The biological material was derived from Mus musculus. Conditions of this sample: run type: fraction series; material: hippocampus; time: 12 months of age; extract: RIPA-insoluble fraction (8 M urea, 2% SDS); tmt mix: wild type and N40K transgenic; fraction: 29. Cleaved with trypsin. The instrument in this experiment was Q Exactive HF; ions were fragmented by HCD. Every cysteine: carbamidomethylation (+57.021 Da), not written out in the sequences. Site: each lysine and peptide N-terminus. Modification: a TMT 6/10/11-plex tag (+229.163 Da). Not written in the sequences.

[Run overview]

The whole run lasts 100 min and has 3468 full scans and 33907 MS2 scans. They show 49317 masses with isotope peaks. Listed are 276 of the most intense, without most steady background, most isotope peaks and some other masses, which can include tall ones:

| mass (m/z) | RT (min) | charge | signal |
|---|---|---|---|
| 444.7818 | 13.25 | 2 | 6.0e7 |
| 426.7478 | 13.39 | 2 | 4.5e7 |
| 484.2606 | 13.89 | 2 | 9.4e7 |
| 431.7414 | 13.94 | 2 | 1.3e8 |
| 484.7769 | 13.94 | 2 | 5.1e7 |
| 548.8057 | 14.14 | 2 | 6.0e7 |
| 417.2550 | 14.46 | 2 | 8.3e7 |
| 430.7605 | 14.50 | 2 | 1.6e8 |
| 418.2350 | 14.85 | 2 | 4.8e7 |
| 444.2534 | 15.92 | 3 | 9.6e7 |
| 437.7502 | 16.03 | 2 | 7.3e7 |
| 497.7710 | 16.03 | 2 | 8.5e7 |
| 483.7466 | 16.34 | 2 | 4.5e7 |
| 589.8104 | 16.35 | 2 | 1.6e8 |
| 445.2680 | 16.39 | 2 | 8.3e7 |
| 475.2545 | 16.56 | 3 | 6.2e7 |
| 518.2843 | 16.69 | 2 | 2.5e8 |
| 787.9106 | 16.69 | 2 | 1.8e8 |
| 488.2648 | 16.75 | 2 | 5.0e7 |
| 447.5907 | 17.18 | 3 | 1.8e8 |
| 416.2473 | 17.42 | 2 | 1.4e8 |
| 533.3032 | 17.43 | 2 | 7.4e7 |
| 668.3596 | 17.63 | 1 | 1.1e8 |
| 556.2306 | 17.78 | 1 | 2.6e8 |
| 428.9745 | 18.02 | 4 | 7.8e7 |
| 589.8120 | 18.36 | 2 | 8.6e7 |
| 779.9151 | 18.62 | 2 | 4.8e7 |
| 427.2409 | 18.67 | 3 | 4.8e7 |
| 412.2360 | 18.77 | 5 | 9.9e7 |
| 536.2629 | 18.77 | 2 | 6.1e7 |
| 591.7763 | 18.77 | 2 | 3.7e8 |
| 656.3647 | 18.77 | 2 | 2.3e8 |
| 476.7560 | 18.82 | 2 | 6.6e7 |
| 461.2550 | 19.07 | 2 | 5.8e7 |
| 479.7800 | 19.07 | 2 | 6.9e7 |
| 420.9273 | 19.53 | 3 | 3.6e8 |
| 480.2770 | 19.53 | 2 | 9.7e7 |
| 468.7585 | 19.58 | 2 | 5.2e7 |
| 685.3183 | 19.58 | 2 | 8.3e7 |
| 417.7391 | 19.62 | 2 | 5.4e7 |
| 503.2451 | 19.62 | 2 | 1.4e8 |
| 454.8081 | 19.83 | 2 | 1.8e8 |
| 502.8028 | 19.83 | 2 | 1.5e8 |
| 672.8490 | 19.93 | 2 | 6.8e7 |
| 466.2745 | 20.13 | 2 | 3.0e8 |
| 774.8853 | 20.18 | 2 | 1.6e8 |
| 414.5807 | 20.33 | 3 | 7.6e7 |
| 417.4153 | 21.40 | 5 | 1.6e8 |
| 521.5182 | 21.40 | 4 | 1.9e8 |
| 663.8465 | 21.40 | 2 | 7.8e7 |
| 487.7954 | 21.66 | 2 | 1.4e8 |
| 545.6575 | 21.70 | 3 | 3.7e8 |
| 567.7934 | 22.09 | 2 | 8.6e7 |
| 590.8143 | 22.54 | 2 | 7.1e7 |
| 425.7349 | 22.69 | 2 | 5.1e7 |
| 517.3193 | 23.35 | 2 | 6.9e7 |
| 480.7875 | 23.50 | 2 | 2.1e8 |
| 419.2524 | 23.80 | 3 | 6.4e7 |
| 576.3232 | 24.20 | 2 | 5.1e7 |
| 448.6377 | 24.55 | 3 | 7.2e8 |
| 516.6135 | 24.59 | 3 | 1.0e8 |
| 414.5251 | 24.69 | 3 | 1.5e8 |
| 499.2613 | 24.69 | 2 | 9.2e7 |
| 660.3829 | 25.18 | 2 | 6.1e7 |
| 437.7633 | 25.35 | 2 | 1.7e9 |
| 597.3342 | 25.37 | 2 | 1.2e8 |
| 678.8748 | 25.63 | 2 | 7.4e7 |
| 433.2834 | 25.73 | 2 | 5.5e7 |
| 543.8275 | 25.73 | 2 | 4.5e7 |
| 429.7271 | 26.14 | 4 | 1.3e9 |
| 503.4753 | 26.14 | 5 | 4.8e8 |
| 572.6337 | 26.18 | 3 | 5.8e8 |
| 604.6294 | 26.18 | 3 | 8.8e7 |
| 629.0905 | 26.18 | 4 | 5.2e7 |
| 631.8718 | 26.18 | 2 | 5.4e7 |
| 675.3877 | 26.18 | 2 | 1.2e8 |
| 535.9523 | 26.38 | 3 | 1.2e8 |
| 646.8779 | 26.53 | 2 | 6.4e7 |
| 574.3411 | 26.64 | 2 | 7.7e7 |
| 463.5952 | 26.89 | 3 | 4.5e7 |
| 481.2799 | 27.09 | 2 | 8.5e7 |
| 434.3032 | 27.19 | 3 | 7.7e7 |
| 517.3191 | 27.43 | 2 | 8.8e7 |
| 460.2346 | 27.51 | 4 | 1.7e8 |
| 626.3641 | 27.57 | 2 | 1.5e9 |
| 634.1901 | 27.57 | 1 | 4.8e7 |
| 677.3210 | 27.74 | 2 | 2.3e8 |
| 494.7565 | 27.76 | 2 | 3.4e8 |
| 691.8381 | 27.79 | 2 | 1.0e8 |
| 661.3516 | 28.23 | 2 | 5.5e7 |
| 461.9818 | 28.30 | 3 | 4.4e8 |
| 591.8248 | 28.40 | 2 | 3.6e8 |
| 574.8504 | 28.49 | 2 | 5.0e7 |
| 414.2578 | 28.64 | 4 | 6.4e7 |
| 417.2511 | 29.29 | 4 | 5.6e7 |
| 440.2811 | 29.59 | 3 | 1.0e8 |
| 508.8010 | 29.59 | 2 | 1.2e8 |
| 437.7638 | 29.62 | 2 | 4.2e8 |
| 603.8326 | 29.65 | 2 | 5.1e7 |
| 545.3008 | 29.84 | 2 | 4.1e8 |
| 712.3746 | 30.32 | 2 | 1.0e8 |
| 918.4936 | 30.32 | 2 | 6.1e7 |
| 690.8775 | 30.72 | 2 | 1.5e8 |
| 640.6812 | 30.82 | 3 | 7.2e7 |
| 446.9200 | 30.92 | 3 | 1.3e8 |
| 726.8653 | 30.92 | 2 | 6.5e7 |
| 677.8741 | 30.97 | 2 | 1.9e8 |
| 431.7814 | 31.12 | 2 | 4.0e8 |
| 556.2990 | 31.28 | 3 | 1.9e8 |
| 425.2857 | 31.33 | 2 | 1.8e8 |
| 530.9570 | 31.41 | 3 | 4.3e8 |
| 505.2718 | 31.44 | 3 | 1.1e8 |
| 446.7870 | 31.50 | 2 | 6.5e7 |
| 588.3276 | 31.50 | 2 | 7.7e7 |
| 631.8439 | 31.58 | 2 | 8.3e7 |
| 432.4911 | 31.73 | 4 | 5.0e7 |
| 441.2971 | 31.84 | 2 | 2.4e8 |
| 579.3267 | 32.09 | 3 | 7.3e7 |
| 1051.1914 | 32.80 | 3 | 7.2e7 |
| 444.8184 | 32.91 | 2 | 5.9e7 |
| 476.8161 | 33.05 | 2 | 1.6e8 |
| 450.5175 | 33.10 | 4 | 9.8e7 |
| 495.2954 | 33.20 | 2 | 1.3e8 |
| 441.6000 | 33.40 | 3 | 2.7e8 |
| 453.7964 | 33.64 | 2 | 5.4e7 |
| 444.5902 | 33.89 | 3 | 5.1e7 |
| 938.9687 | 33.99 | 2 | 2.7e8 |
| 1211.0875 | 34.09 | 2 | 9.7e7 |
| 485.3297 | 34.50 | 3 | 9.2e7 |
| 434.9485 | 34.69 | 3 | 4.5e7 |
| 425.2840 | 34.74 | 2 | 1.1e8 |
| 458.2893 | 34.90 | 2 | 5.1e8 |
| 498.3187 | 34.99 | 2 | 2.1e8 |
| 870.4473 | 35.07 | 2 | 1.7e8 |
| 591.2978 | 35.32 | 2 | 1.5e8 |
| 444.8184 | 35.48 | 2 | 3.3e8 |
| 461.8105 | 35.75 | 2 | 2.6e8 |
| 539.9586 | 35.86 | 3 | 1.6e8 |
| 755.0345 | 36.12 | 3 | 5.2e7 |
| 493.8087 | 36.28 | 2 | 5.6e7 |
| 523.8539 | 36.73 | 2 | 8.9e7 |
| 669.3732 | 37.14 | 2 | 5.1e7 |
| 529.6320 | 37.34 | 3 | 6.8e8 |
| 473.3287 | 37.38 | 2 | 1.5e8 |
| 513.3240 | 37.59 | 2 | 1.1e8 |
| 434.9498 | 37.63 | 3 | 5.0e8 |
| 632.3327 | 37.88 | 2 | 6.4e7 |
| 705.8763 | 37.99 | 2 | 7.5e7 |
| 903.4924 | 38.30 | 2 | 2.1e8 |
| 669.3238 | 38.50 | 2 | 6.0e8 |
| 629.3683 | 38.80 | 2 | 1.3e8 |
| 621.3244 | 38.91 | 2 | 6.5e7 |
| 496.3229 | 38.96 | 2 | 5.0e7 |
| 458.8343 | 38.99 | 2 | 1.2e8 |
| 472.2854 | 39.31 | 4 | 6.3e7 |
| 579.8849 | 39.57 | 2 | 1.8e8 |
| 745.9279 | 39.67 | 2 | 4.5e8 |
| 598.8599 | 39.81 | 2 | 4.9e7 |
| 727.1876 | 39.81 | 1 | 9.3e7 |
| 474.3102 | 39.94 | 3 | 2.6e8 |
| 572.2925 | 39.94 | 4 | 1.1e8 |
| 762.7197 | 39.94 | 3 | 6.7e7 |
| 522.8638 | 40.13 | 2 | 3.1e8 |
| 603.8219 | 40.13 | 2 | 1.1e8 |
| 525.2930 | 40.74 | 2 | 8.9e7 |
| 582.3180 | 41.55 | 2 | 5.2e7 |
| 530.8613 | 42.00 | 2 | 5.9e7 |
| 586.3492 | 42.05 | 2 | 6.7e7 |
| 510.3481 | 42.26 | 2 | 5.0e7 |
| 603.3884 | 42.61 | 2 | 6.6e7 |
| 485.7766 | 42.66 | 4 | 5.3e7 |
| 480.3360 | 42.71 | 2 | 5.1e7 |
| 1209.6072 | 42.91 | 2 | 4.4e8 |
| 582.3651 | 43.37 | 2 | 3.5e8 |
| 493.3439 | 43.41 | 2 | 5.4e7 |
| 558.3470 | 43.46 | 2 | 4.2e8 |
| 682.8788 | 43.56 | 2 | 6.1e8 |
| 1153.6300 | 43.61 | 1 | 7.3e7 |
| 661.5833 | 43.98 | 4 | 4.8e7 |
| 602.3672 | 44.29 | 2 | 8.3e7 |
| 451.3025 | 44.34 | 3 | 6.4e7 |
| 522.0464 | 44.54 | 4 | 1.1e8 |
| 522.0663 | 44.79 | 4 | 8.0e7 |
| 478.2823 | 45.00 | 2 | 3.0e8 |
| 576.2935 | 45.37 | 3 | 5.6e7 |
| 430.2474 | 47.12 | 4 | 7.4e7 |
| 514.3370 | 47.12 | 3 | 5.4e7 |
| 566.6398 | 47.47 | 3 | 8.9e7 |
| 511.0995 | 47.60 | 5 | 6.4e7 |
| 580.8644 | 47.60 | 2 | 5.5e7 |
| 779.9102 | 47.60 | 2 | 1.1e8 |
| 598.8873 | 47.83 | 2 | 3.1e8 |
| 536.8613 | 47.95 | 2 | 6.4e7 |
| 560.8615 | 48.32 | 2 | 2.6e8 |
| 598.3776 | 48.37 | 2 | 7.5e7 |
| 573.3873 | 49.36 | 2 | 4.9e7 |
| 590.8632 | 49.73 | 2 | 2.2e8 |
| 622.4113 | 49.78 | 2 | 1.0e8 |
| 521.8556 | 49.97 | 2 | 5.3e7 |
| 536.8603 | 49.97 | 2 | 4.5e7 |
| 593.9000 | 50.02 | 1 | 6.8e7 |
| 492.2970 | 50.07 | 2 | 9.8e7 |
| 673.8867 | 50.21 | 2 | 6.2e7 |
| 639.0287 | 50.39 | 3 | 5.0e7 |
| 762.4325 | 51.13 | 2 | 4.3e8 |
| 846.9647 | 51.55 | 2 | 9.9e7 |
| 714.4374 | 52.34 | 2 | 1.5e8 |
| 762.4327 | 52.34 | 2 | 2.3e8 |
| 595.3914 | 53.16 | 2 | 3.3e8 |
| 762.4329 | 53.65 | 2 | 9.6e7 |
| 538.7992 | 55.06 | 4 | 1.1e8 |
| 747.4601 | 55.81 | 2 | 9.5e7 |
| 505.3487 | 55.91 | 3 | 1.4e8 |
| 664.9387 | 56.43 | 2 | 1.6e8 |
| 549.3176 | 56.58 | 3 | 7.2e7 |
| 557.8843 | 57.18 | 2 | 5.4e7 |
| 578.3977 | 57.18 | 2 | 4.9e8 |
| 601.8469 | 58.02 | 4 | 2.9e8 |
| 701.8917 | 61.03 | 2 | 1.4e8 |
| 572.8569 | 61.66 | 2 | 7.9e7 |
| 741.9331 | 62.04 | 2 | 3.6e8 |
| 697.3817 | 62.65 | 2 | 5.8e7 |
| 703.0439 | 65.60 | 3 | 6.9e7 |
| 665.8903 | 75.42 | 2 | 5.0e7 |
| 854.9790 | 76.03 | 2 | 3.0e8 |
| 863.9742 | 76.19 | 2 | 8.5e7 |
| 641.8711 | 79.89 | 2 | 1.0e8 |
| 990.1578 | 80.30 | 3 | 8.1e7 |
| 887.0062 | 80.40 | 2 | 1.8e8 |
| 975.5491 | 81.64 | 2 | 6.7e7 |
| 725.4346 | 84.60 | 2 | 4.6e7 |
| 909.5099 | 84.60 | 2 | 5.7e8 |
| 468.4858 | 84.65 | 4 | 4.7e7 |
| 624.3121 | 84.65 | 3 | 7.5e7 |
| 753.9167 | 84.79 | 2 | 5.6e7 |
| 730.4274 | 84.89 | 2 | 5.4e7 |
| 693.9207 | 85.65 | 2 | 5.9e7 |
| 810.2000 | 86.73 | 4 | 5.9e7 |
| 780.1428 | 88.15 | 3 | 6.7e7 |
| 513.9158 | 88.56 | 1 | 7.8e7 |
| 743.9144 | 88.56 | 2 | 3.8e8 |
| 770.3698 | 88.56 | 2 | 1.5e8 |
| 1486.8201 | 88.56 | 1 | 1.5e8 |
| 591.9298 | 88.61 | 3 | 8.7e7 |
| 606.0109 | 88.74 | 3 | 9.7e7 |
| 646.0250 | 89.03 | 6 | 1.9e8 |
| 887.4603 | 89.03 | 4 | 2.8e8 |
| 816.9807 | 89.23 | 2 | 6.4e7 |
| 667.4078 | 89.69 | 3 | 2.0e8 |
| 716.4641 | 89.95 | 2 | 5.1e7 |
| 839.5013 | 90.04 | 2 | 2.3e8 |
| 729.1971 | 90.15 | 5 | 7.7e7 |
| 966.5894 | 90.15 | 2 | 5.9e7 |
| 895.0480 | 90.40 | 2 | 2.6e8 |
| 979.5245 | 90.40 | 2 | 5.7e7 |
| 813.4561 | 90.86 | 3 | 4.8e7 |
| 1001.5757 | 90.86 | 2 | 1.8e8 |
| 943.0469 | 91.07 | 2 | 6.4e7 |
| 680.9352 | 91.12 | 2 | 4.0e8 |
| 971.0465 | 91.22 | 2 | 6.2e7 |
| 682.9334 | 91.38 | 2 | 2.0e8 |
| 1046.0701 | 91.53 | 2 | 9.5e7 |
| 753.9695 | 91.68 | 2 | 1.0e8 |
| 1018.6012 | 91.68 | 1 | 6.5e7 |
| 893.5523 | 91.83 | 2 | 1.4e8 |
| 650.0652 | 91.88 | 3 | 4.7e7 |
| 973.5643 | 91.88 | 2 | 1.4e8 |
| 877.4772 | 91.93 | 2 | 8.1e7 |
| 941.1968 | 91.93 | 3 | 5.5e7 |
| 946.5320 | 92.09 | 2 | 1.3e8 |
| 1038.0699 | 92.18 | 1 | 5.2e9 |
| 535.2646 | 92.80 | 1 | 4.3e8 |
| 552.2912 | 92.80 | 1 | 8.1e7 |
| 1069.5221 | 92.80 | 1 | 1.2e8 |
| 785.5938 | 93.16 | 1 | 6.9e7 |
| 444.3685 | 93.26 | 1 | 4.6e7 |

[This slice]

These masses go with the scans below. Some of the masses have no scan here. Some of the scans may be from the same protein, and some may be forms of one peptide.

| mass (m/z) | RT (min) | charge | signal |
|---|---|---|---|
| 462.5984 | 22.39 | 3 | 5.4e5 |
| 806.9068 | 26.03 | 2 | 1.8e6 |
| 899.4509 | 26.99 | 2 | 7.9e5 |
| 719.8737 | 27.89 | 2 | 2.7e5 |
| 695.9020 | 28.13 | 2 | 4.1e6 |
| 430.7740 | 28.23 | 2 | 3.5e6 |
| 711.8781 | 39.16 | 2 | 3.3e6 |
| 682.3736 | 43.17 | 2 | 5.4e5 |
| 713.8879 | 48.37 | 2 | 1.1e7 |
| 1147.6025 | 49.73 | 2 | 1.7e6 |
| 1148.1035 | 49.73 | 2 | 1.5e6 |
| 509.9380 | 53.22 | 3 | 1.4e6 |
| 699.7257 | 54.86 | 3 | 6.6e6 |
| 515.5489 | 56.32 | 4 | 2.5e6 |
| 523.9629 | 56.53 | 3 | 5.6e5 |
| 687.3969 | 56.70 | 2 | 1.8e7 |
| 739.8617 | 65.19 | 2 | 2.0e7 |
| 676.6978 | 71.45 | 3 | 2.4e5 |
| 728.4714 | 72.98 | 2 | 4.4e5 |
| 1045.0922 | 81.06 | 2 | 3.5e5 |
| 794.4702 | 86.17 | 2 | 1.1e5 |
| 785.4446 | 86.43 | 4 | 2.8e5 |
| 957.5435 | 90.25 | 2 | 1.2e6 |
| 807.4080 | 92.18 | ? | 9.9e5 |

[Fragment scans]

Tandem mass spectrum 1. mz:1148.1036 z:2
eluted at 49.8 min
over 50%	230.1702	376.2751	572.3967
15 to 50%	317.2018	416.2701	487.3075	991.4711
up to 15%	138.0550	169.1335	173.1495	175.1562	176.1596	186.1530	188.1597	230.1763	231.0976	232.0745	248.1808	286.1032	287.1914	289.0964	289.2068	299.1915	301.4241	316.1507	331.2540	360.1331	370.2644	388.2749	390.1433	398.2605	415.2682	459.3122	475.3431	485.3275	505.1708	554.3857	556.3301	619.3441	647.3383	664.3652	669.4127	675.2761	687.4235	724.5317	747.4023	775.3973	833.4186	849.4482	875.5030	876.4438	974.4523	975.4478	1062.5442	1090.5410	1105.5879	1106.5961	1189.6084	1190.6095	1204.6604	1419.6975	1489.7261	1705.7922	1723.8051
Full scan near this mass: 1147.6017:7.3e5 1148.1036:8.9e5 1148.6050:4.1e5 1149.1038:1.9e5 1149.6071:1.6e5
ID: SVACQTDVVTESTDPVK as its M+1 isotope
Probability correct: 0.99
Next best: none
Fragment assignments: {"cleaved tag": 230.1702, "int TE": 231.0976, "int AC": 232.0745, "int CQ": 289.0964, "a1": 289.2068, "int TDV": 316.1507, "b1": 317.2018, "int ACQ": 360.1331, "y1": 376.2751, "a2": 388.2749, "int CQT": 390.1433, "b2-H2O": 398.2605, "b2": 416.2701, "a3": 459.3122, "y2": 475.3431, "b3": 487.3075, "int CQTD": 505.1708, "y3-H2O": 554.3857, "y3": 572.3967, "a4": 619.3441, "b4": 647.3383, "y4-H2O": 669.4127, "y4": 687.4235, "a5": 747.4023, "b5": 775.3973, "y6": 875.5030, "b6": 876.4438, "b7-NH3": 974.4523, "b7-NH3 13C": 975.4478, "b7": 991.4711, "a8": 1062.5442, "b8": 1090.5410, "y8": 1105.5879, "y8 13C": 1106.5961, "b9": 1189.6084, "b9 13C": 1190.6095, "y9": 1204.6604, "b11": 1419.6975, "b14-NH3": 1705.7922}

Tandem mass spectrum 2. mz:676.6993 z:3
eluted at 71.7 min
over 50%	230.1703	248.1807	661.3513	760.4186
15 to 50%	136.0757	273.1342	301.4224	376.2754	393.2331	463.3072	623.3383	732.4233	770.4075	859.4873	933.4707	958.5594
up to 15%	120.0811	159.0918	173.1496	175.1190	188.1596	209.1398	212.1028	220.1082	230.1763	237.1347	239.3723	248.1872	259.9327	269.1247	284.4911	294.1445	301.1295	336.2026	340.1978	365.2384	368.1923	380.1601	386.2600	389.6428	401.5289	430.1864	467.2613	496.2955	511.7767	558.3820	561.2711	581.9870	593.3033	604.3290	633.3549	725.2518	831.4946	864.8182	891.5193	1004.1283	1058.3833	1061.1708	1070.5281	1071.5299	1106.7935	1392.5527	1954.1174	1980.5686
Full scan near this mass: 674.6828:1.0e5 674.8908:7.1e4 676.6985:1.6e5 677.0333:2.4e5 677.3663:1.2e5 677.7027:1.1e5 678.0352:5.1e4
ID: YPNGVVVHYFCSK
Probability correct: 0.99
Next best: none
Fragment assignments: {"F immonium": 120.0811, "Y immonium": 136.0757, "int VH-CO": 209.1398, "int PN": 212.1028, "cleaved tag": 230.1703, "int VH": 237.1347, "int PNG": 269.1247, "int HY-CO": 273.1342, "int HY": 301.1295, "int VVH": 336.2026, "a1": 365.2384, "int PNGV": 368.1923, "y1": 376.2754, "b1": 393.2331, "y2": 463.3072, "int PNGVV": 467.2613, "b3": 604.3290, "y3": 623.3383, "a4": 633.3549, "b4": 661.3513, "a5": 732.4233, "b5": 760.4186, "y4": 770.4075, "a6": 831.4946, "b6": 859.4873, "y5": 933.4707, "b7": 958.5594, "y6": 1070.5281}

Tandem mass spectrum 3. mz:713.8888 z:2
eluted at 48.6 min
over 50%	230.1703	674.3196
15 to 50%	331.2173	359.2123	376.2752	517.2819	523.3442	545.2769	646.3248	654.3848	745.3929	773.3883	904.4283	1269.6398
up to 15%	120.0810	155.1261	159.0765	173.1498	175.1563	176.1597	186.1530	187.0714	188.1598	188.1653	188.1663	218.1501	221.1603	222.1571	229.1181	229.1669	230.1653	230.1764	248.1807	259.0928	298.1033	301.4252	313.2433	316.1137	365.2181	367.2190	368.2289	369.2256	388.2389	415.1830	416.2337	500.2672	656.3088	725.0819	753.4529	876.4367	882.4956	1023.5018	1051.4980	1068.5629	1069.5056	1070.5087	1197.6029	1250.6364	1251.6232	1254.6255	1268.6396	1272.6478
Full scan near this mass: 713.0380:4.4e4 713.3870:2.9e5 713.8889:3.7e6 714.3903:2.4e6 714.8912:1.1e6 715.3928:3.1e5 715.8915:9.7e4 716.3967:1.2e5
ID: EGEEVMFK
Probability correct: 0.99
Next best: none
Fragment assignments: {"F immonium": 120.0810, "int GE-CO": 159.0765, "int GE": 187.0714, "int EV": 229.1181, "cleaved tag": 230.1703, "int EE": 259.0928, "int GEE-H2O": 298.1033, "int GEE": 316.1137, "a1": 331.2173, "b1": 359.2123, "y1": 376.2752, "a2": 388.2389, "int GEEV": 415.1830, "b2": 416.2337, "a3": 517.2819, "y2": 523.3442, "b3": 545.2769, "a4": 646.3248, "y3": 654.3848, "b4-H2O": 656.3088, "b4": 674.3196, "a5": 745.3929, "y4": 753.4529, "b5": 773.3883, "a6": 876.4367, "y5": 882.4956, "b6": 904.4283, "a7": 1023.5018, "b7": 1051.4980, "y7": 1068.5629}

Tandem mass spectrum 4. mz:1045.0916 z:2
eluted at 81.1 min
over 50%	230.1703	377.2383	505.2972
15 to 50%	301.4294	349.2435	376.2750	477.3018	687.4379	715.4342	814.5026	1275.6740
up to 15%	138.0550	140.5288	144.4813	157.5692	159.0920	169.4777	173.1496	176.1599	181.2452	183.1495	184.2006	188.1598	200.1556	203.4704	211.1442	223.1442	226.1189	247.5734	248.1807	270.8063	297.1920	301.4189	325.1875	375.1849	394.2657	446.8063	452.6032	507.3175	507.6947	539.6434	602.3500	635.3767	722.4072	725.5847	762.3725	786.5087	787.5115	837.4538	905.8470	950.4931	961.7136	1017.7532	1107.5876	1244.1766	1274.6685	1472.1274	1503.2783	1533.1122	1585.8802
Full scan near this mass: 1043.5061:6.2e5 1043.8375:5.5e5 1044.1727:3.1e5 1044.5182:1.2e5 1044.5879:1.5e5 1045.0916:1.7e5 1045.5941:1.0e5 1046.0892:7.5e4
ID: FQPLVPAGVNNSQMK as its M+1 isotope
Probability correct: 0.99
Next best: none
Fragment assignments: {"int PL-CO": 183.1495, "int PL": 211.1442, "int QP": 226.1189, "cleaved tag": 230.1703, "int VPAG": 325.1875, "a1": 349.2435, "y1": 376.2750, "b1": 377.2383, "a2": 477.3018, "b2": 505.2972, "y2": 507.3175, "b3": 602.3500, "y3": 635.3767, "a4": 687.4379, "b4": 715.4342, "y4": 722.4072, "a5": 786.5087, "a5 13C": 787.5115, "b5": 814.5026, "y6": 950.4931, "y10": 1274.6685, "y10 13C": 1275.6740}

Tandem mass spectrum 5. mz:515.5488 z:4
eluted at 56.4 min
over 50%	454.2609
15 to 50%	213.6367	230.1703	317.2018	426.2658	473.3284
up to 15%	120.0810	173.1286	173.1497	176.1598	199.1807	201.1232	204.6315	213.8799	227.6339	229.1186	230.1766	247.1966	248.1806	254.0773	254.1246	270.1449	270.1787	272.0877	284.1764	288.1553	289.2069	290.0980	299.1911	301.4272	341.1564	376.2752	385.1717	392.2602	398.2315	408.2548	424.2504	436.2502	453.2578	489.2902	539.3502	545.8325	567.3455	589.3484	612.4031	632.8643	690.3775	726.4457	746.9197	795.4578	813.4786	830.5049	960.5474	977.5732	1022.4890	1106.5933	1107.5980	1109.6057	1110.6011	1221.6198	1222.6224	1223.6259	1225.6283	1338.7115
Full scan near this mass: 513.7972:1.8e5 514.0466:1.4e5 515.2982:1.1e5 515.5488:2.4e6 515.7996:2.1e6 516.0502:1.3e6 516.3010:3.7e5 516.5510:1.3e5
ID: SHILDSSIFSNRPK
Probability correct: 0.99
Next best: none
Fragment assignments: {"F immonium": 120.0810, "int SI-CO": 173.1286, "int SI": 201.1232, "b2^2+": 227.6339, "int LD": 229.1186, "cleaved tag": 230.1703, "int SSI-H2O": 270.1449, "int DSS-H2O": 272.0877, "b3^2+": 284.1764, "int SSI": 288.1553, "a1": 289.2069, "int DSS": 290.0980, "b1": 317.2018, "y1": 376.2752, "b5^2+": 398.2315, "a2": 426.2658, "b2-H2O": 436.2502, "b2": 454.2609, "y2": 473.3284, "y6^2+": 489.2902, "a3": 539.3502, "y7^2+": 545.8325, "b3": 567.3455, "y8^2+": 589.3484, "y3-NH3": 612.4031, "y9^2+": 632.8643, "y10^2+": 690.3775, "y4-NH3": 726.4457, "y11^2+": 746.9197, "b5": 795.4578, "y5-NH3": 813.4786, "y5": 830.5049, "y6-NH3": 960.5474, "y6": 977.5732}

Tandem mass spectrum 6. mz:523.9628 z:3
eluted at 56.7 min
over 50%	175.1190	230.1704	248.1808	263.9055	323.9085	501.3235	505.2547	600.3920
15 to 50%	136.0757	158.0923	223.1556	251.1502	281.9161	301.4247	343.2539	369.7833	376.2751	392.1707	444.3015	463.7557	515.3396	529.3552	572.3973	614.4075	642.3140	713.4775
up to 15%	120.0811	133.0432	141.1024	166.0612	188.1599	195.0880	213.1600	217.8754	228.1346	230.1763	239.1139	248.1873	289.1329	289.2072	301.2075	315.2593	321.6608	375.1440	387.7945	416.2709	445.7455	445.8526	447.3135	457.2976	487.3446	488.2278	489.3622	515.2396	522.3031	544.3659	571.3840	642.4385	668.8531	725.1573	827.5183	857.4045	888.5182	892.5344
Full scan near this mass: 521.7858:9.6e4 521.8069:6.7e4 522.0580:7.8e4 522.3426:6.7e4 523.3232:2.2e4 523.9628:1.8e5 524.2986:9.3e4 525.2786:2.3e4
ID: LTGVLNTHLGCR
Probability correct: 0.99
Next best: none
Fragment assignments: {"C(cam) immonium": 133.0432, "y1-NH3": 158.0923, "y1": 175.1190, "cleaved tag": 230.1704, "a1": 315.2593, "y5^2+": 321.6608, "b1": 343.2539, "y3-NH3": 375.1440, "y3": 392.1707, "b2": 444.3015, "y4-NH3": 488.2278, "b3": 501.3235, "y4": 505.2547, "a4": 572.3973, "b4": 600.3920, "y5": 642.3140, "b5": 713.4775, "b6": 827.5183, "y7": 857.4045}

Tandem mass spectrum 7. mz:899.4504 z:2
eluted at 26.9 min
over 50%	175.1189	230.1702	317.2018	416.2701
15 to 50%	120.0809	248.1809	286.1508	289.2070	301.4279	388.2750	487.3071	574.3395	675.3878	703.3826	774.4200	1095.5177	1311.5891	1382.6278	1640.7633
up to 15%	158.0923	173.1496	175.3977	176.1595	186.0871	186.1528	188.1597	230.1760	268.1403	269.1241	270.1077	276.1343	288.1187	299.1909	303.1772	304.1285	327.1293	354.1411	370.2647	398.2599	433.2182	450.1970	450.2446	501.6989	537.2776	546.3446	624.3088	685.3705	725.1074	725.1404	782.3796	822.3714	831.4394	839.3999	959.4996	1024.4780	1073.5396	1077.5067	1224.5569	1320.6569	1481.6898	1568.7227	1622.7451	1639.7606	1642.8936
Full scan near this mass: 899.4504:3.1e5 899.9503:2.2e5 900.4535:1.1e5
ID: SVASEAGQGGTSSFQR
Probability correct: 0.99
Next best: none
Fragment assignments: {"F immonium": 120.0809, "y1-NH3": 158.0923, "y1": 175.1189, "int GQ": 186.0871, "cleaved tag": 230.1702, "int ASE-H2O": 270.1077, "int FQ": 276.1343, "y2-NH3": 286.1508, "int ASE": 288.1187, "a1": 289.2070, "y2": 303.1772, "b1": 317.2018, "a2": 388.2750, "b2-H2O": 398.2599, "b2": 416.2701, "y3-NH3": 433.2182, "int SSFQ": 450.1970, "y3": 450.2446, "b3": 487.3071, "y4": 537.2776, "a4": 546.3446, "b4": 574.3395, "y5": 624.3088, "a5": 675.3878, "b5-H2O": 685.3705, "b5": 703.3826, "b6": 774.4200, "y7": 782.3796, "y8-NH3": 822.3714, "b7": 831.4394, "y8": 839.3999, "b8": 959.4996, "y10": 1024.4780, "b10": 1073.5396, "y11-H2O": 1077.5067, "y11": 1095.5177, "y12": 1224.5569, "y13": 1311.5891, "y14": 1382.6278, "y15": 1481.6898}

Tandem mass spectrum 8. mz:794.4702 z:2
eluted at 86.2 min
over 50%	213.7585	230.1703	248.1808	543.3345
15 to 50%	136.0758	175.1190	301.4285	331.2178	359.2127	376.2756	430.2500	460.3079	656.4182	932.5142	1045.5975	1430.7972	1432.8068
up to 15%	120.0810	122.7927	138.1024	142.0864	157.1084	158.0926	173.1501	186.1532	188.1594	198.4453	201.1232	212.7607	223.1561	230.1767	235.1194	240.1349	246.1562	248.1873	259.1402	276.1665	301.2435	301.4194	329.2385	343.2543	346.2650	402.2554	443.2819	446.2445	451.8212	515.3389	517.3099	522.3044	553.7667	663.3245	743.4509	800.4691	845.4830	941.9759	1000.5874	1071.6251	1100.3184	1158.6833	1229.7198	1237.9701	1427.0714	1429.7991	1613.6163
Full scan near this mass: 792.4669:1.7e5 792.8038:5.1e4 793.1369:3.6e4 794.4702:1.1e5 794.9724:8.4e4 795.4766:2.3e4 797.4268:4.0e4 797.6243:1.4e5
ID: EALLSGISALQTR
Probability correct: 0.99
Next best: none
Fragment assignments: {"y1-H2O": 157.1084, "y1-NH3": 158.0926, "y1": 175.1190, "cleaved tag": 230.1703, "y2-NH3": 259.1402, "y2": 276.1665, "a1": 331.2178, "b1": 359.2127, "a2": 402.2554, "b2": 430.2500, "a3": 515.3389, "y4": 517.3099, "b3": 543.3345, "b4": 656.4182, "b5": 743.4509, "b6": 800.4691, "y8": 845.4830, "y9": 932.5142, "b8": 1000.5874, "y10": 1045.5975, "b9": 1071.6251, "y11": 1158.6833, "y12": 1229.7198}

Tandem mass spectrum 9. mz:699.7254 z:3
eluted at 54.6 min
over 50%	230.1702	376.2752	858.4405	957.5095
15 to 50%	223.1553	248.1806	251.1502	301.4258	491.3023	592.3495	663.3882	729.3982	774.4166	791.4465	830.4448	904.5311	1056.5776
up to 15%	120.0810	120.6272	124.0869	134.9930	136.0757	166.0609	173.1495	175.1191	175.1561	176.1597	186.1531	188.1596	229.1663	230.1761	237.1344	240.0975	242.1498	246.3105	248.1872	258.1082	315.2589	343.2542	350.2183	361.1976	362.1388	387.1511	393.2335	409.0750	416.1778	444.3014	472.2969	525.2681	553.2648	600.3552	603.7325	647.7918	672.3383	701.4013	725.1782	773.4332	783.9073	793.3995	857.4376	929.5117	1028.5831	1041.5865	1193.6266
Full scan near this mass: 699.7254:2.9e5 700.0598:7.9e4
ID: LEQEEVVHLQATDK
Probability correct: 0.99
Next best: none
Fragment assignments: {"int HL-CO": 223.1553, "cleaved tag": 230.1702, "int VH": 237.1344, "int EQ-H2O": 240.0975, "int LQ": 242.1498, "int HL": 251.1502, "int EQ": 258.1082, "a1": 315.2589, "b1": 343.2542, "int VHL": 350.2183, "y1": 376.2752, "int EQE": 387.1511, "int QATD": 416.1778, "a2": 444.3014, "b2": 472.2969, "y2": 491.3023, "y3": 592.3495, "b3": 600.3552, "y4": 663.3882, "a4": 701.4013, "b4": 729.3982, "y5-H2O": 773.4332, "y5-NH3": 774.4166, "y5": 791.4465, "a5": 830.4448, "b5": 858.4405, "y6": 904.5311, "a6": 929.5117, "b6": 957.5095, "a7": 1028.5831, "y7": 1041.5865, "b7": 1056.5776, "b8": 1193.6266}

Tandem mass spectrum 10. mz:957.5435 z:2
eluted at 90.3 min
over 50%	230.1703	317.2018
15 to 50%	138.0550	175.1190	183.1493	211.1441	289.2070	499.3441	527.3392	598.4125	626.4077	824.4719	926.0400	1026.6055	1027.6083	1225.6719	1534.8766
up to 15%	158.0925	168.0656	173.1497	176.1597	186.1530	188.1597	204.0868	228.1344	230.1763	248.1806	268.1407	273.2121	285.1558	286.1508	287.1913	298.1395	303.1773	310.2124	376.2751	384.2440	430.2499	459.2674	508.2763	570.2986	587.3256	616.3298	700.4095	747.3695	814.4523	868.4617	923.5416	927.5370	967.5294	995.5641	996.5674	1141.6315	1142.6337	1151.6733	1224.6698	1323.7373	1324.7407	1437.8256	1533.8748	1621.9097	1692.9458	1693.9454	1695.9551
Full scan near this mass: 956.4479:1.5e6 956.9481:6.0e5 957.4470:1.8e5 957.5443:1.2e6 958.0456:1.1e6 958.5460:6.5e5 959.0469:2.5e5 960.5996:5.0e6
ID: SPLVM[Oxidation]DVLNIQGVQR
Probability correct: 0.99
Next best: none
Fragment assignments: {"y1-NH3": 158.0925, "y1": 175.1190, "cleaved tag": 230.1703, "int QGV": 285.1558, "y2-NH3": 286.1508, "a1": 289.2070, "y2": 303.1773, "int PLV": 310.2124, "b1": 317.2018, "y4": 459.2674, "a3": 499.3441, "b3": 527.3392, "y5-NH3": 570.2986, "y5": 587.3256, "a4": 598.4125, "b4": 626.4077, "y6": 700.4095, "y7": 814.4523, "b6-CH4SO": 824.4719, "b7-CH4SO": 923.5416, "y8": 927.5370, "y9": 1026.6055, "y9 13C": 1027.6083, "y10": 1141.6315, "y11-CH4SO": 1224.6698, "y12-CH4SO": 1323.7373, "y14-CH4SO": 1533.8748}

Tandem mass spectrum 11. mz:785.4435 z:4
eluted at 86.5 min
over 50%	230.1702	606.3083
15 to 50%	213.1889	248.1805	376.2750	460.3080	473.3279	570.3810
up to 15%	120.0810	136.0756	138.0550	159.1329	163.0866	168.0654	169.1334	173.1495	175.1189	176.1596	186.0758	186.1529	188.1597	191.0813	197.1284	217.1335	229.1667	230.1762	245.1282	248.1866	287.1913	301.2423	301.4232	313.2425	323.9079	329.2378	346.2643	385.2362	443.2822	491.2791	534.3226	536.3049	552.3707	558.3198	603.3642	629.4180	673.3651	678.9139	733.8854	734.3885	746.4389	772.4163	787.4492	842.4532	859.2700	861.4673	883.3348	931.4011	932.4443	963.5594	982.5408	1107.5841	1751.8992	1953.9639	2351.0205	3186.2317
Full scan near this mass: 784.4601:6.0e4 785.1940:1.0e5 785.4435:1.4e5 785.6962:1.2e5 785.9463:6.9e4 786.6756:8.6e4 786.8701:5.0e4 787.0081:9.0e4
ID: GFGDPFSGKDPFAPSSSAKPPK as its M+1 isotope
Probability correct: 0.90
Next best: none
Fragment assignments: {"F immonium": 120.0810, "cleaved tag": 230.1702, "b1": 287.1913, "y1": 376.2750, "y2": 473.3279, "b3": 491.2791, "y3-H2O": 552.3707, "y3": 570.3810, "int SSAK": 603.3642, "b4": 606.3083, "y9^2+": 678.9139, "b10^2+": 733.8854, "b10^2+ 13C": 734.3885, "int PFSGK": 746.4389, "int PSSSAK": 787.4492, "int PFSGKD": 861.4673}

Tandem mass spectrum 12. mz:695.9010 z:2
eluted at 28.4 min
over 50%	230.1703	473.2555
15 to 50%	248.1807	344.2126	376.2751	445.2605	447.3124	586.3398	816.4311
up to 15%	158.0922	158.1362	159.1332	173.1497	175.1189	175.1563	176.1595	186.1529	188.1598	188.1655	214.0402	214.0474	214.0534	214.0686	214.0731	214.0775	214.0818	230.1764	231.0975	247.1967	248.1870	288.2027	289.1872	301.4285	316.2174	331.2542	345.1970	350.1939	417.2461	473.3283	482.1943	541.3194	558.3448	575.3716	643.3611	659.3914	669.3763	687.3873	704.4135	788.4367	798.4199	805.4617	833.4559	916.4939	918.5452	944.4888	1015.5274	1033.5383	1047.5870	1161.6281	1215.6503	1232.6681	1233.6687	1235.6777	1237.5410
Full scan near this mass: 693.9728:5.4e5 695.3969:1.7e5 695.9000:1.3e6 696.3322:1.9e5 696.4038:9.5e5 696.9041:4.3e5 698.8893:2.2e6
ID: NELTEQAK
Probability correct: 0.99
Next best: none
Fragment assignments: {"cleaved tag": 230.1703, "int TE": 231.0975, "a1": 316.2174, "b1": 344.2126, "y1": 376.2751, "a2": 445.2605, "y2": 447.3124, "b2": 473.2555, "a3": 558.3448, "y3": 575.3716, "b3": 586.3398, "a4": 659.3914, "b4-H2O": 669.3763, "b4": 687.3873, "y4": 704.4135, "y5-NH3": 788.4367, "b5-H2O": 798.4199, "y5": 805.4617, "b5": 816.4311, "a6": 916.4939, "y6": 918.5452, "b6": 944.4888, "b7": 1015.5274, "y7": 1047.5870}

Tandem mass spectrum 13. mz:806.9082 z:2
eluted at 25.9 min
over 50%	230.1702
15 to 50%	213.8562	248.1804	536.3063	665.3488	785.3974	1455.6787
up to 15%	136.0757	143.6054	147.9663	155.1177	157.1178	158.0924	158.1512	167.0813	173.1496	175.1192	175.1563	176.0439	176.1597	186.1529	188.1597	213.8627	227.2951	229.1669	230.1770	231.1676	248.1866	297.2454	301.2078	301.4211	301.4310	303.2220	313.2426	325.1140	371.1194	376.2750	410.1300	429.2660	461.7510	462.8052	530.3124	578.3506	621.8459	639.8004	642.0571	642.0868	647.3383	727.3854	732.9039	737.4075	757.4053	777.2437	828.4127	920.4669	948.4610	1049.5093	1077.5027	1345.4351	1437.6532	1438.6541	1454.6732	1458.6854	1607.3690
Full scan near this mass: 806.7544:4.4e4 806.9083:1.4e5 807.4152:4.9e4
ID: no peptide assigned

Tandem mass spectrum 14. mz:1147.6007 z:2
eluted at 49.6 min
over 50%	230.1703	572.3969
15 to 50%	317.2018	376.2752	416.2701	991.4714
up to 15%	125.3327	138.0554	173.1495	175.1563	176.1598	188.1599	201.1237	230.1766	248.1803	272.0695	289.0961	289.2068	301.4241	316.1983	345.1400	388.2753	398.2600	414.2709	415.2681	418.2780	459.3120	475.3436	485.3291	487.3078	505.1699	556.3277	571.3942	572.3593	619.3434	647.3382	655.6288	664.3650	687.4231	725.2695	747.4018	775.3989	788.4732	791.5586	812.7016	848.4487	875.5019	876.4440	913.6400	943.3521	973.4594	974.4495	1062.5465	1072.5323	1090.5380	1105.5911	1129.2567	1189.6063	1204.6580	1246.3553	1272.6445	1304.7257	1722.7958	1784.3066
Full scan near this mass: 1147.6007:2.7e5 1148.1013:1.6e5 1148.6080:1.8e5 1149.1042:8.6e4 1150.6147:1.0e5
ID: SVACQTDVVTESTDPVK
Probability correct: 0.99
Next best: none
Fragment assignments: {"int VT": 201.1237, "cleaved tag": 230.1703, "int CQ": 289.0961, "a1": 289.2068, "b1": 317.2018, "int QTD": 345.1400, "y1": 376.2752, "a2": 388.2753, "b2-H2O": 398.2600, "b2": 416.2701, "a3": 459.3120, "y2": 475.3436, "b3": 487.3078, "int CQTD": 505.1699, "y3": 572.3969, "a4": 619.3434, "b4": 647.3382, "y4": 687.4231, "a5": 747.4018, "b5": 775.3989, "y5": 788.4732, "a6": 848.4487, "y6": 875.5019, "b6": 876.4440, "b7-H2O": 973.4594, "b7-NH3": 974.4495, "b7": 991.4714, "a8": 1062.5465, "b8-H2O": 1072.5323, "b8": 1090.5380, "y8": 1105.5911, "b9": 1189.6063, "y9": 1204.6580, "b10-H2O": 1272.6445, "b14": 1722.7958}

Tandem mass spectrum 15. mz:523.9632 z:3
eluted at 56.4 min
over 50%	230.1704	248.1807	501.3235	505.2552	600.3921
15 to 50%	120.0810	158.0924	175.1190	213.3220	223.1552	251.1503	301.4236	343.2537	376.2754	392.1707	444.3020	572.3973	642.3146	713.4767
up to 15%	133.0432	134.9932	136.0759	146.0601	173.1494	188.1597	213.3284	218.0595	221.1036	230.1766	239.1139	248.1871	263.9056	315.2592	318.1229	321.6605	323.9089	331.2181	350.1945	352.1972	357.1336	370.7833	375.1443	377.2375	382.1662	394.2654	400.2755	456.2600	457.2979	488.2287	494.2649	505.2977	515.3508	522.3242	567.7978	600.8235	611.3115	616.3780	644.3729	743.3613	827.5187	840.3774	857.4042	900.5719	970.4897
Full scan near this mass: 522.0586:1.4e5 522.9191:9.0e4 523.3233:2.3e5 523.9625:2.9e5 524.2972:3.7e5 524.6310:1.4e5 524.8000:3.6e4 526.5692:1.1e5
Same precursor as scan 6 and at about the same time. The peaks in common include that scan's b5, b6, y1, y3, y4, y5, y5^2+ and y7.
ID: LTGVLNTHLGCR
Probability correct: 0.99
Next best: none
Fragment assignments: {"C(cam) immonium": 133.0432, "y1-NH3": 158.0924, "y1": 175.1190, "int GC": 218.0595, "int TH-H2O": 221.1036, "int HL-CO": 223.1552, "cleaved tag": 230.1704, "int TH": 239.1139, "int HL": 251.1503, "a1": 315.2592, "y2-NH3": 318.1229, "y5^2+": 321.6605, "b1": 343.2537, "int THL": 352.1972, "y3-NH3": 375.1443, "y3": 392.1707, "b2": 444.3020, "y4-NH3": 488.2287, "b3": 501.3235, "y4": 505.2552, "a4": 572.3973, "b4": 600.3921, "y5": 642.3146, "b5": 713.4767, "y6": 743.3613, "b6": 827.5187, "y7-NH3": 840.3774, "y7": 857.4042, "y8": 970.4897}

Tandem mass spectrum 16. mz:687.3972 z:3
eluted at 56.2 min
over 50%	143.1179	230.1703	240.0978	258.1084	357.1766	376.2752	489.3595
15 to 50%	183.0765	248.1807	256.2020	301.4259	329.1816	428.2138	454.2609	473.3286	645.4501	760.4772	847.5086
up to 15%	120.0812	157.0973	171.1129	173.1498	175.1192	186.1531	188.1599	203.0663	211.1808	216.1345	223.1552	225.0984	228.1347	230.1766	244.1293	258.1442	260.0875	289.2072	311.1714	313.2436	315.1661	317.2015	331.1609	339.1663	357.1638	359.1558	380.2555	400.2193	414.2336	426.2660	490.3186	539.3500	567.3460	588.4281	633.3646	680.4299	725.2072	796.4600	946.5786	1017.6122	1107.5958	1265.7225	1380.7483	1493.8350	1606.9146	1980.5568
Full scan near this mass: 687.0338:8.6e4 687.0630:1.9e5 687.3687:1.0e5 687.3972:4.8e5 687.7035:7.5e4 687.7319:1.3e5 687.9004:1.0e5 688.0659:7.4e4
ID: SHILDSSIFSN[Deamidated]RPK
Probability correct: 0.30
Next best: SHILDSSIFSNRPK as its M+1 isotope (prob. 0.25)
Deamidation and a 13C precursor both add about 1 Da.
Fragment assignments (best match): {"F immonium": 120.0812, "cleaved tag": 230.1703, "a1": 289.2072, "b1": 317.2015, "y1": 376.2752, "a2": 426.2660, "b2": 454.2609, "y2": 473.3286, "a3": 539.3500, "b3": 567.3460, "y9^2+": 633.3646, "b4": 680.4299, "y9": 1265.7225, "y10": 1380.7483, "y11": 1493.8350, "y12": 1606.9146}

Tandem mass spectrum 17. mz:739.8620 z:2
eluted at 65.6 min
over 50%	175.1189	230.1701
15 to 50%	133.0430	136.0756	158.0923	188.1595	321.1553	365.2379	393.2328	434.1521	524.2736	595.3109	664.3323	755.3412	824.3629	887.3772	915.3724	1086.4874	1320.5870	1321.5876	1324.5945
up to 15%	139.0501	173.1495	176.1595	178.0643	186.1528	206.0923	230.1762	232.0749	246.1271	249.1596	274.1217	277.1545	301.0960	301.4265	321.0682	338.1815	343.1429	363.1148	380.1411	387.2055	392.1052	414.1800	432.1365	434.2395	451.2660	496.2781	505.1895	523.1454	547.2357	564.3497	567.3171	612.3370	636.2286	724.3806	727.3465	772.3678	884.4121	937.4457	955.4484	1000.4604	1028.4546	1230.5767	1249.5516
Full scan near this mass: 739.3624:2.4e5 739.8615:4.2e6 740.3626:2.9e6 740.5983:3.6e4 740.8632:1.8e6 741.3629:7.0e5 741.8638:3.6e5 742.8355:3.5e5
ID: YMACCLLYR
Probability correct: 0.99
Next best: none
Fragment assignments: {"C(cam) immonium": 133.0430, "Y immonium": 136.0756, "y1-NH3": 158.0923, "y1": 175.1189, "cleaved tag": 230.1701, "int AC": 232.0749, "int CL-CO": 246.1271, "int LY-CO": 249.1596, "int CL": 274.1217, "int LY": 277.1545, "int CC": 321.0682, "y2-NH3": 321.1553, "y2": 338.1815, "int MAC": 363.1148, "a1": 365.2379, "int CLL": 387.2055, "int ACC": 392.1052, "b1": 393.2328, "int CCL": 434.1521, "y3-NH3": 434.2395, "y3": 451.2660, "a2": 496.2781, "int ACCL": 505.1895, "int MACC": 523.1454, "b2": 524.2736, "int CCLL": 547.2357, "y4": 564.3497, "a3": 567.3171, "b3": 595.3109, "y5": 724.3806, "a4": 727.3465, "b4": 755.3412, "y6": 884.4121, "a5": 887.3772, "b5": 915.3724, "y7": 955.4484, "a6": 1000.4604, "b6": 1028.4546, "y8": 1086.4874}

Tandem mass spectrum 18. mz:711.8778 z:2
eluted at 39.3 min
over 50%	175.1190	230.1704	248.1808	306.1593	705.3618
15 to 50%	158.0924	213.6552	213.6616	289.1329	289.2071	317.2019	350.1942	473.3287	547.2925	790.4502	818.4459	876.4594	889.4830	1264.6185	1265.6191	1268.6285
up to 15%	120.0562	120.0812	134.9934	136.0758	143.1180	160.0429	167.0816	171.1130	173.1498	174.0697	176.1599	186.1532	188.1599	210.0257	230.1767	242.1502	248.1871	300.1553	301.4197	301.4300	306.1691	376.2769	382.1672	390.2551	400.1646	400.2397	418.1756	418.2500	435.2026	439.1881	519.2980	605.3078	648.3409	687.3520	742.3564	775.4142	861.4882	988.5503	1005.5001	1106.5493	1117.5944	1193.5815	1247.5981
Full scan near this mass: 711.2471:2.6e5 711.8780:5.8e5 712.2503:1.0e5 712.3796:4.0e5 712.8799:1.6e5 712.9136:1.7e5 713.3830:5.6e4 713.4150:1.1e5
ID: STETGLAVEMR
Probability correct: 0.85
Next best: STETGIAVEMR (prob. 0.15)
I/L variants: identical fragment masses.
Fragment assignments (best match): {"int GL-CO": 143.1180, "y1-NH3": 158.0924, "int GL": 171.1130, "y1": 175.1190, "cleaved tag": 230.1704, "int GLA": 242.1502, "y2-NH3": 289.1329, "a1": 289.2071, "int AVE": 300.1553, "y2": 306.1593, "b1": 317.2019, "a2": 390.2551, "b2-H2O": 400.2397, "y3-NH3": 418.1756, "b2": 418.2500, "y3": 435.2026, "a3": 519.2980, "b3": 547.2925, "y5": 605.3078, "b4": 648.3409, "b5-H2O": 687.3520, "b5": 705.3618, "y7": 775.4142, "a6": 790.4502, "b6": 818.4459, "a7": 861.4882, "y8": 876.4594, "b7": 889.4830, "b8": 988.5503, "y9": 1005.5001, "y10": 1106.5493, "b9": 1117.5944}

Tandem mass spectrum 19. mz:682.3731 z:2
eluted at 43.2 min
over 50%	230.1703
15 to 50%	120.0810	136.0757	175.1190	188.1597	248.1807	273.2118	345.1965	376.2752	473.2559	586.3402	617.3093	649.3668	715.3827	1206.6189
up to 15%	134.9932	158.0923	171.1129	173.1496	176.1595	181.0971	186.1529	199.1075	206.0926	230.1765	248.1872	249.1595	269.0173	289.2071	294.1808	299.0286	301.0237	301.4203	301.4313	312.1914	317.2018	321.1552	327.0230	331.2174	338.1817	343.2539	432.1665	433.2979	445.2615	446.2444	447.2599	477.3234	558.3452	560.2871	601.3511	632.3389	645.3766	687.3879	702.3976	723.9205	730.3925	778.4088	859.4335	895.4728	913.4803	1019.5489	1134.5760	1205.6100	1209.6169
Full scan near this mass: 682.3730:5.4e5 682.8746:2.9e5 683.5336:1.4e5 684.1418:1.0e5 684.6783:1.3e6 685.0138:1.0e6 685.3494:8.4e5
ID: DQLEPTLYR
Probability correct: 0.99
Next best: none
Fragment assignments: {"Y immonium": 136.0757, "y1-NH3": 158.0923, "y1": 175.1190, "cleaved tag": 230.1703, "int PTL-H2O": 294.1808, "int PTL": 312.1914, "a1": 317.2018, "y2-NH3": 321.1552, "y2": 338.1817, "b1": 345.1965, "a2": 445.2615, "b2": 473.2559, "a3": 558.3452, "b3": 586.3402, "y5-NH3": 632.3389, "y5": 649.3668, "a4": 687.3879, "b4": 715.3827, "y6": 778.4088, "b6-H2O": 895.4728, "b6": 913.4803, "y8": 1019.5489}

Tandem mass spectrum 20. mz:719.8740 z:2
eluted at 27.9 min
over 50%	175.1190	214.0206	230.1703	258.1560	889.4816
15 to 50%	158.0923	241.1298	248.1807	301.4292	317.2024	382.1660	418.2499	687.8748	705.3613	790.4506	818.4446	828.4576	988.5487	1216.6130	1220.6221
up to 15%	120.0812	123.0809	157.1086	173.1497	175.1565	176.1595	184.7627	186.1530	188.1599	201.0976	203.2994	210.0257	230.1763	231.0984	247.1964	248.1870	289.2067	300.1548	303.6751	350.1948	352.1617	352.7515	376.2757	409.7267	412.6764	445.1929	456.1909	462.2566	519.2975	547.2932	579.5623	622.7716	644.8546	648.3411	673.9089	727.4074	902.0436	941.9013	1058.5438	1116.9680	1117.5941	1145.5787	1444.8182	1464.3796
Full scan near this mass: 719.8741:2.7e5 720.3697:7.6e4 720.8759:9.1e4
Compared with scan 18, the neutral mass is about 15.99 Da heavier. The peaks in common include that scan's b3, b4, b5, b6, b7, b8, b9 and y1.
ID: STETGLAVEM[Oxidation]R
Probability correct: 0.85
Next best: STETGIAVEM[Oxidation]R (prob. 0.15)
I/L variants: identical fragment masses.
Fragment assignments (best match): {"y1-H2O": 157.1086, "y1-NH3": 158.0923, "y1": 175.1190, "cleaved tag": 230.1703, "y2-CH4SO": 258.1560, "a1": 289.2067, "int AVE": 300.1548, "b1": 317.2024, "b2": 418.2499, "a3": 519.2975, "b3": 547.2932, "b4": 648.3411, "prec-CH4SO^2+": 687.8748, "b5": 705.3613, "y7-CH4SO": 727.4074, "a6": 790.4506, "b6": 818.4446, "y8-CH4SO": 828.4576, "b7": 889.4816, "b8": 988.5487, "y10-CH4SO": 1058.5438, "b9": 1117.5941}

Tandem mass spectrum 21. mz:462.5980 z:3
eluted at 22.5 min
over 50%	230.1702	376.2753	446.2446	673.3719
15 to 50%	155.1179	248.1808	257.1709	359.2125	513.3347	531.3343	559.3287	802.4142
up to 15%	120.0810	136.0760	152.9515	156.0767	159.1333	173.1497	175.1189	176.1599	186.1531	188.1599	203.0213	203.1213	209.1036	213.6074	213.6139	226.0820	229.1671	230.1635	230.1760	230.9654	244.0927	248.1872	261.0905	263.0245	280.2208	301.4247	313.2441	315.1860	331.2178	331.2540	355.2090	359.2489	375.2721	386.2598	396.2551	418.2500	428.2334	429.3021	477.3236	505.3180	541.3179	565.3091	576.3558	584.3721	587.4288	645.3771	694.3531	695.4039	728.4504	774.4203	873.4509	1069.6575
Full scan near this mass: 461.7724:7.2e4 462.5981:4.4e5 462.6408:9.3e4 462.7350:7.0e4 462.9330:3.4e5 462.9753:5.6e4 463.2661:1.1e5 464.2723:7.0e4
ID: ESLNEAHK
Probability correct: 0.99
Next best: none
Fragment assignments: {"int AH": 209.1036, "int NE-H2O": 226.0820, "cleaved tag": 230.1702, "int NE": 244.0927, "y2^2+": 257.1709, "a1": 331.2178, "b1": 359.2125, "y1-NH3": 359.2489, "y1": 376.2753, "a2": 418.2500, "b2-H2O": 428.2334, "b2": 446.2446, "y2": 513.3347, "a3": 531.3343, "b3-H2O": 541.3179, "b3": 559.3287, "y3": 584.3721, "a4": 645.3771, "b4": 673.3719, "y4-H2O": 695.4039, "a5": 774.4203, "b5": 802.4142, "b6": 873.4509}

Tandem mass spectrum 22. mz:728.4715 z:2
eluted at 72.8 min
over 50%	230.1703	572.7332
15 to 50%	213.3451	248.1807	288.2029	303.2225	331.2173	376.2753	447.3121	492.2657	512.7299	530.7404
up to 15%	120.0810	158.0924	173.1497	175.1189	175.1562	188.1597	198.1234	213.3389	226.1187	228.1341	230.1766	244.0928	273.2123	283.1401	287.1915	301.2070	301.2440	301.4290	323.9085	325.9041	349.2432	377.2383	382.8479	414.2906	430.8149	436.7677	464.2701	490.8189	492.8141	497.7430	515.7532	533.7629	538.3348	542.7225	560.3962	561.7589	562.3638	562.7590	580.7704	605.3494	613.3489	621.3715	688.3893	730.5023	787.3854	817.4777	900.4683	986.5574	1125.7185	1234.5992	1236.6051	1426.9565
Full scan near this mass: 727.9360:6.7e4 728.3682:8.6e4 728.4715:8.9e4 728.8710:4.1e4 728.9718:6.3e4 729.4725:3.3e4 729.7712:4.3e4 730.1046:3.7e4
ID: TPQGIGLLAK
Probability correct: 0.99
Next best: none
Fragment assignments: {"cleaved tag": 230.1703, "a1": 303.2225, "b1": 331.2173, "y1": 376.2753, "y2": 447.3121, "y3": 560.3962, "b4": 613.3489, "y5": 730.5023, "y9": 1125.7185}

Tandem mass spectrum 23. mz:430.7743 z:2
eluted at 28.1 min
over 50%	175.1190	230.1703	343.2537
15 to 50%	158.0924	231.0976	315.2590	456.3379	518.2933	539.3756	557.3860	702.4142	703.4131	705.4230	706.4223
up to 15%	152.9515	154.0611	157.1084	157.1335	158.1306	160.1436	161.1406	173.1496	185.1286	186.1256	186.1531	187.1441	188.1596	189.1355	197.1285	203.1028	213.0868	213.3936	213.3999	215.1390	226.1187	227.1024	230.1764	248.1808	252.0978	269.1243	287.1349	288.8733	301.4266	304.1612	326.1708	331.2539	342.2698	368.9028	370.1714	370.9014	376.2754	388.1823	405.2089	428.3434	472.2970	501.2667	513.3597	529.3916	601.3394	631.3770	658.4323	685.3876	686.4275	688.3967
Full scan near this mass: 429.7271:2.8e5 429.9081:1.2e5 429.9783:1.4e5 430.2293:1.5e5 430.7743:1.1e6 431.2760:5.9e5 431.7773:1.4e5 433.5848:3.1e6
ID: no peptide assigned

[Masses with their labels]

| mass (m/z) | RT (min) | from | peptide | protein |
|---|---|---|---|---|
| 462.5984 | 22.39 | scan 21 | ESLNEAHK | Spta1 |
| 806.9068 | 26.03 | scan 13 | not assigned | - |
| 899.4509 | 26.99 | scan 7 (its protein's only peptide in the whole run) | SVASEAGQGGTSSFQR | Elp4 (rests on one peptide) |
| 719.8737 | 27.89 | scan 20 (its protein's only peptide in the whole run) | STETGLAVEM[Oxidation]R | Rims2 (or a close relative) (rests on one peptide) |
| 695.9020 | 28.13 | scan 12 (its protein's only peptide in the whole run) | NELTEQAK | Ncoa4 (rests on one peptide) |
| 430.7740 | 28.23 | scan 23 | not assigned | - |
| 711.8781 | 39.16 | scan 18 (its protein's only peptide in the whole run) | STETGLAVEMR | Rims2 (or a close relative) (rests on one peptide) |
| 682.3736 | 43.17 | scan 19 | DQLEPTLYR | Smco3 |
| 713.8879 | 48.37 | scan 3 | EGEEVMFK | Dync1h1 |
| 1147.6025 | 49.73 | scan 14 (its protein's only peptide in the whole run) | SVACQTDVVTESTDPVK | Cttnbp2 (rests on one peptide) |
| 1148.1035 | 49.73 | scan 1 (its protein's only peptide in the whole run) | SVACQTDVVTESTDPVK as its M+1 isotope | Cttnbp2 (rests on one peptide) |
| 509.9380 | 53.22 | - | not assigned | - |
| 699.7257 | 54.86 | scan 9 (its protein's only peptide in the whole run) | LEQEEVVHLQATDK | C1qb (rests on one peptide) |
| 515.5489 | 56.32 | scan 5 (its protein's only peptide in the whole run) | SHILDSSIFSNRPK | Tmem132b (rests on one peptide) |
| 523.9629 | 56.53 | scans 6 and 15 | LTGVLNTHLGCR | Smco3 |
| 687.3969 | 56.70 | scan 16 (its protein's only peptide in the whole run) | SHILDSSIFSN[Deamidated]RPK (only a guess) | Tmem132b, if the peptide is right (rests on one peptide) |
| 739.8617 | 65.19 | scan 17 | YMACCLLYR | Tuba1b (or a close relative) |
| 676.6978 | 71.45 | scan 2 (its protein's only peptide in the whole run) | YPNGVVVHYFCSK | Vps39 (rests on one peptide) |
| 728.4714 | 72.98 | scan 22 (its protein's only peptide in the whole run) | TPQGIGLLAK | Kcnq3 (rests on one peptide) |
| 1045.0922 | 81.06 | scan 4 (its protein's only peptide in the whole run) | FQPLVPAGVNNSQMK as its M+1 isotope | Kif3c (rests on one peptide) |
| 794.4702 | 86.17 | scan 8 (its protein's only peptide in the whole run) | EALLSGISALQTR | Epha10 (rests on one peptide) |
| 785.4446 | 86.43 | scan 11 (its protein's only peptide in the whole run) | GFGDPFSGKDPFAPSSSAKPPK as its M+1 isotope | Eps15l1 (rests on one peptide) |
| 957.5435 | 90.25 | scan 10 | SPLVM[Oxidation]DVLNIQGVQR | Dync1h1 |
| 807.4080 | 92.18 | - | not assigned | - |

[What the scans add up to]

- Scans 3 and 10: 2 peptides of Cytoplasmic dynein 1 heavy chain 1 (Dync1h1, Q9JHU4). These scans cover residues 1583-1597 and 1678-1685 of its 4644 residues.
- Scans 6, 15 and 19: 2 peptides of Single-pass membrane and coiled-coil domain-containing protein 3 (Smco3, Q8BQM7). These scans cover residues 39-50 and 89-97 of its 225 residues.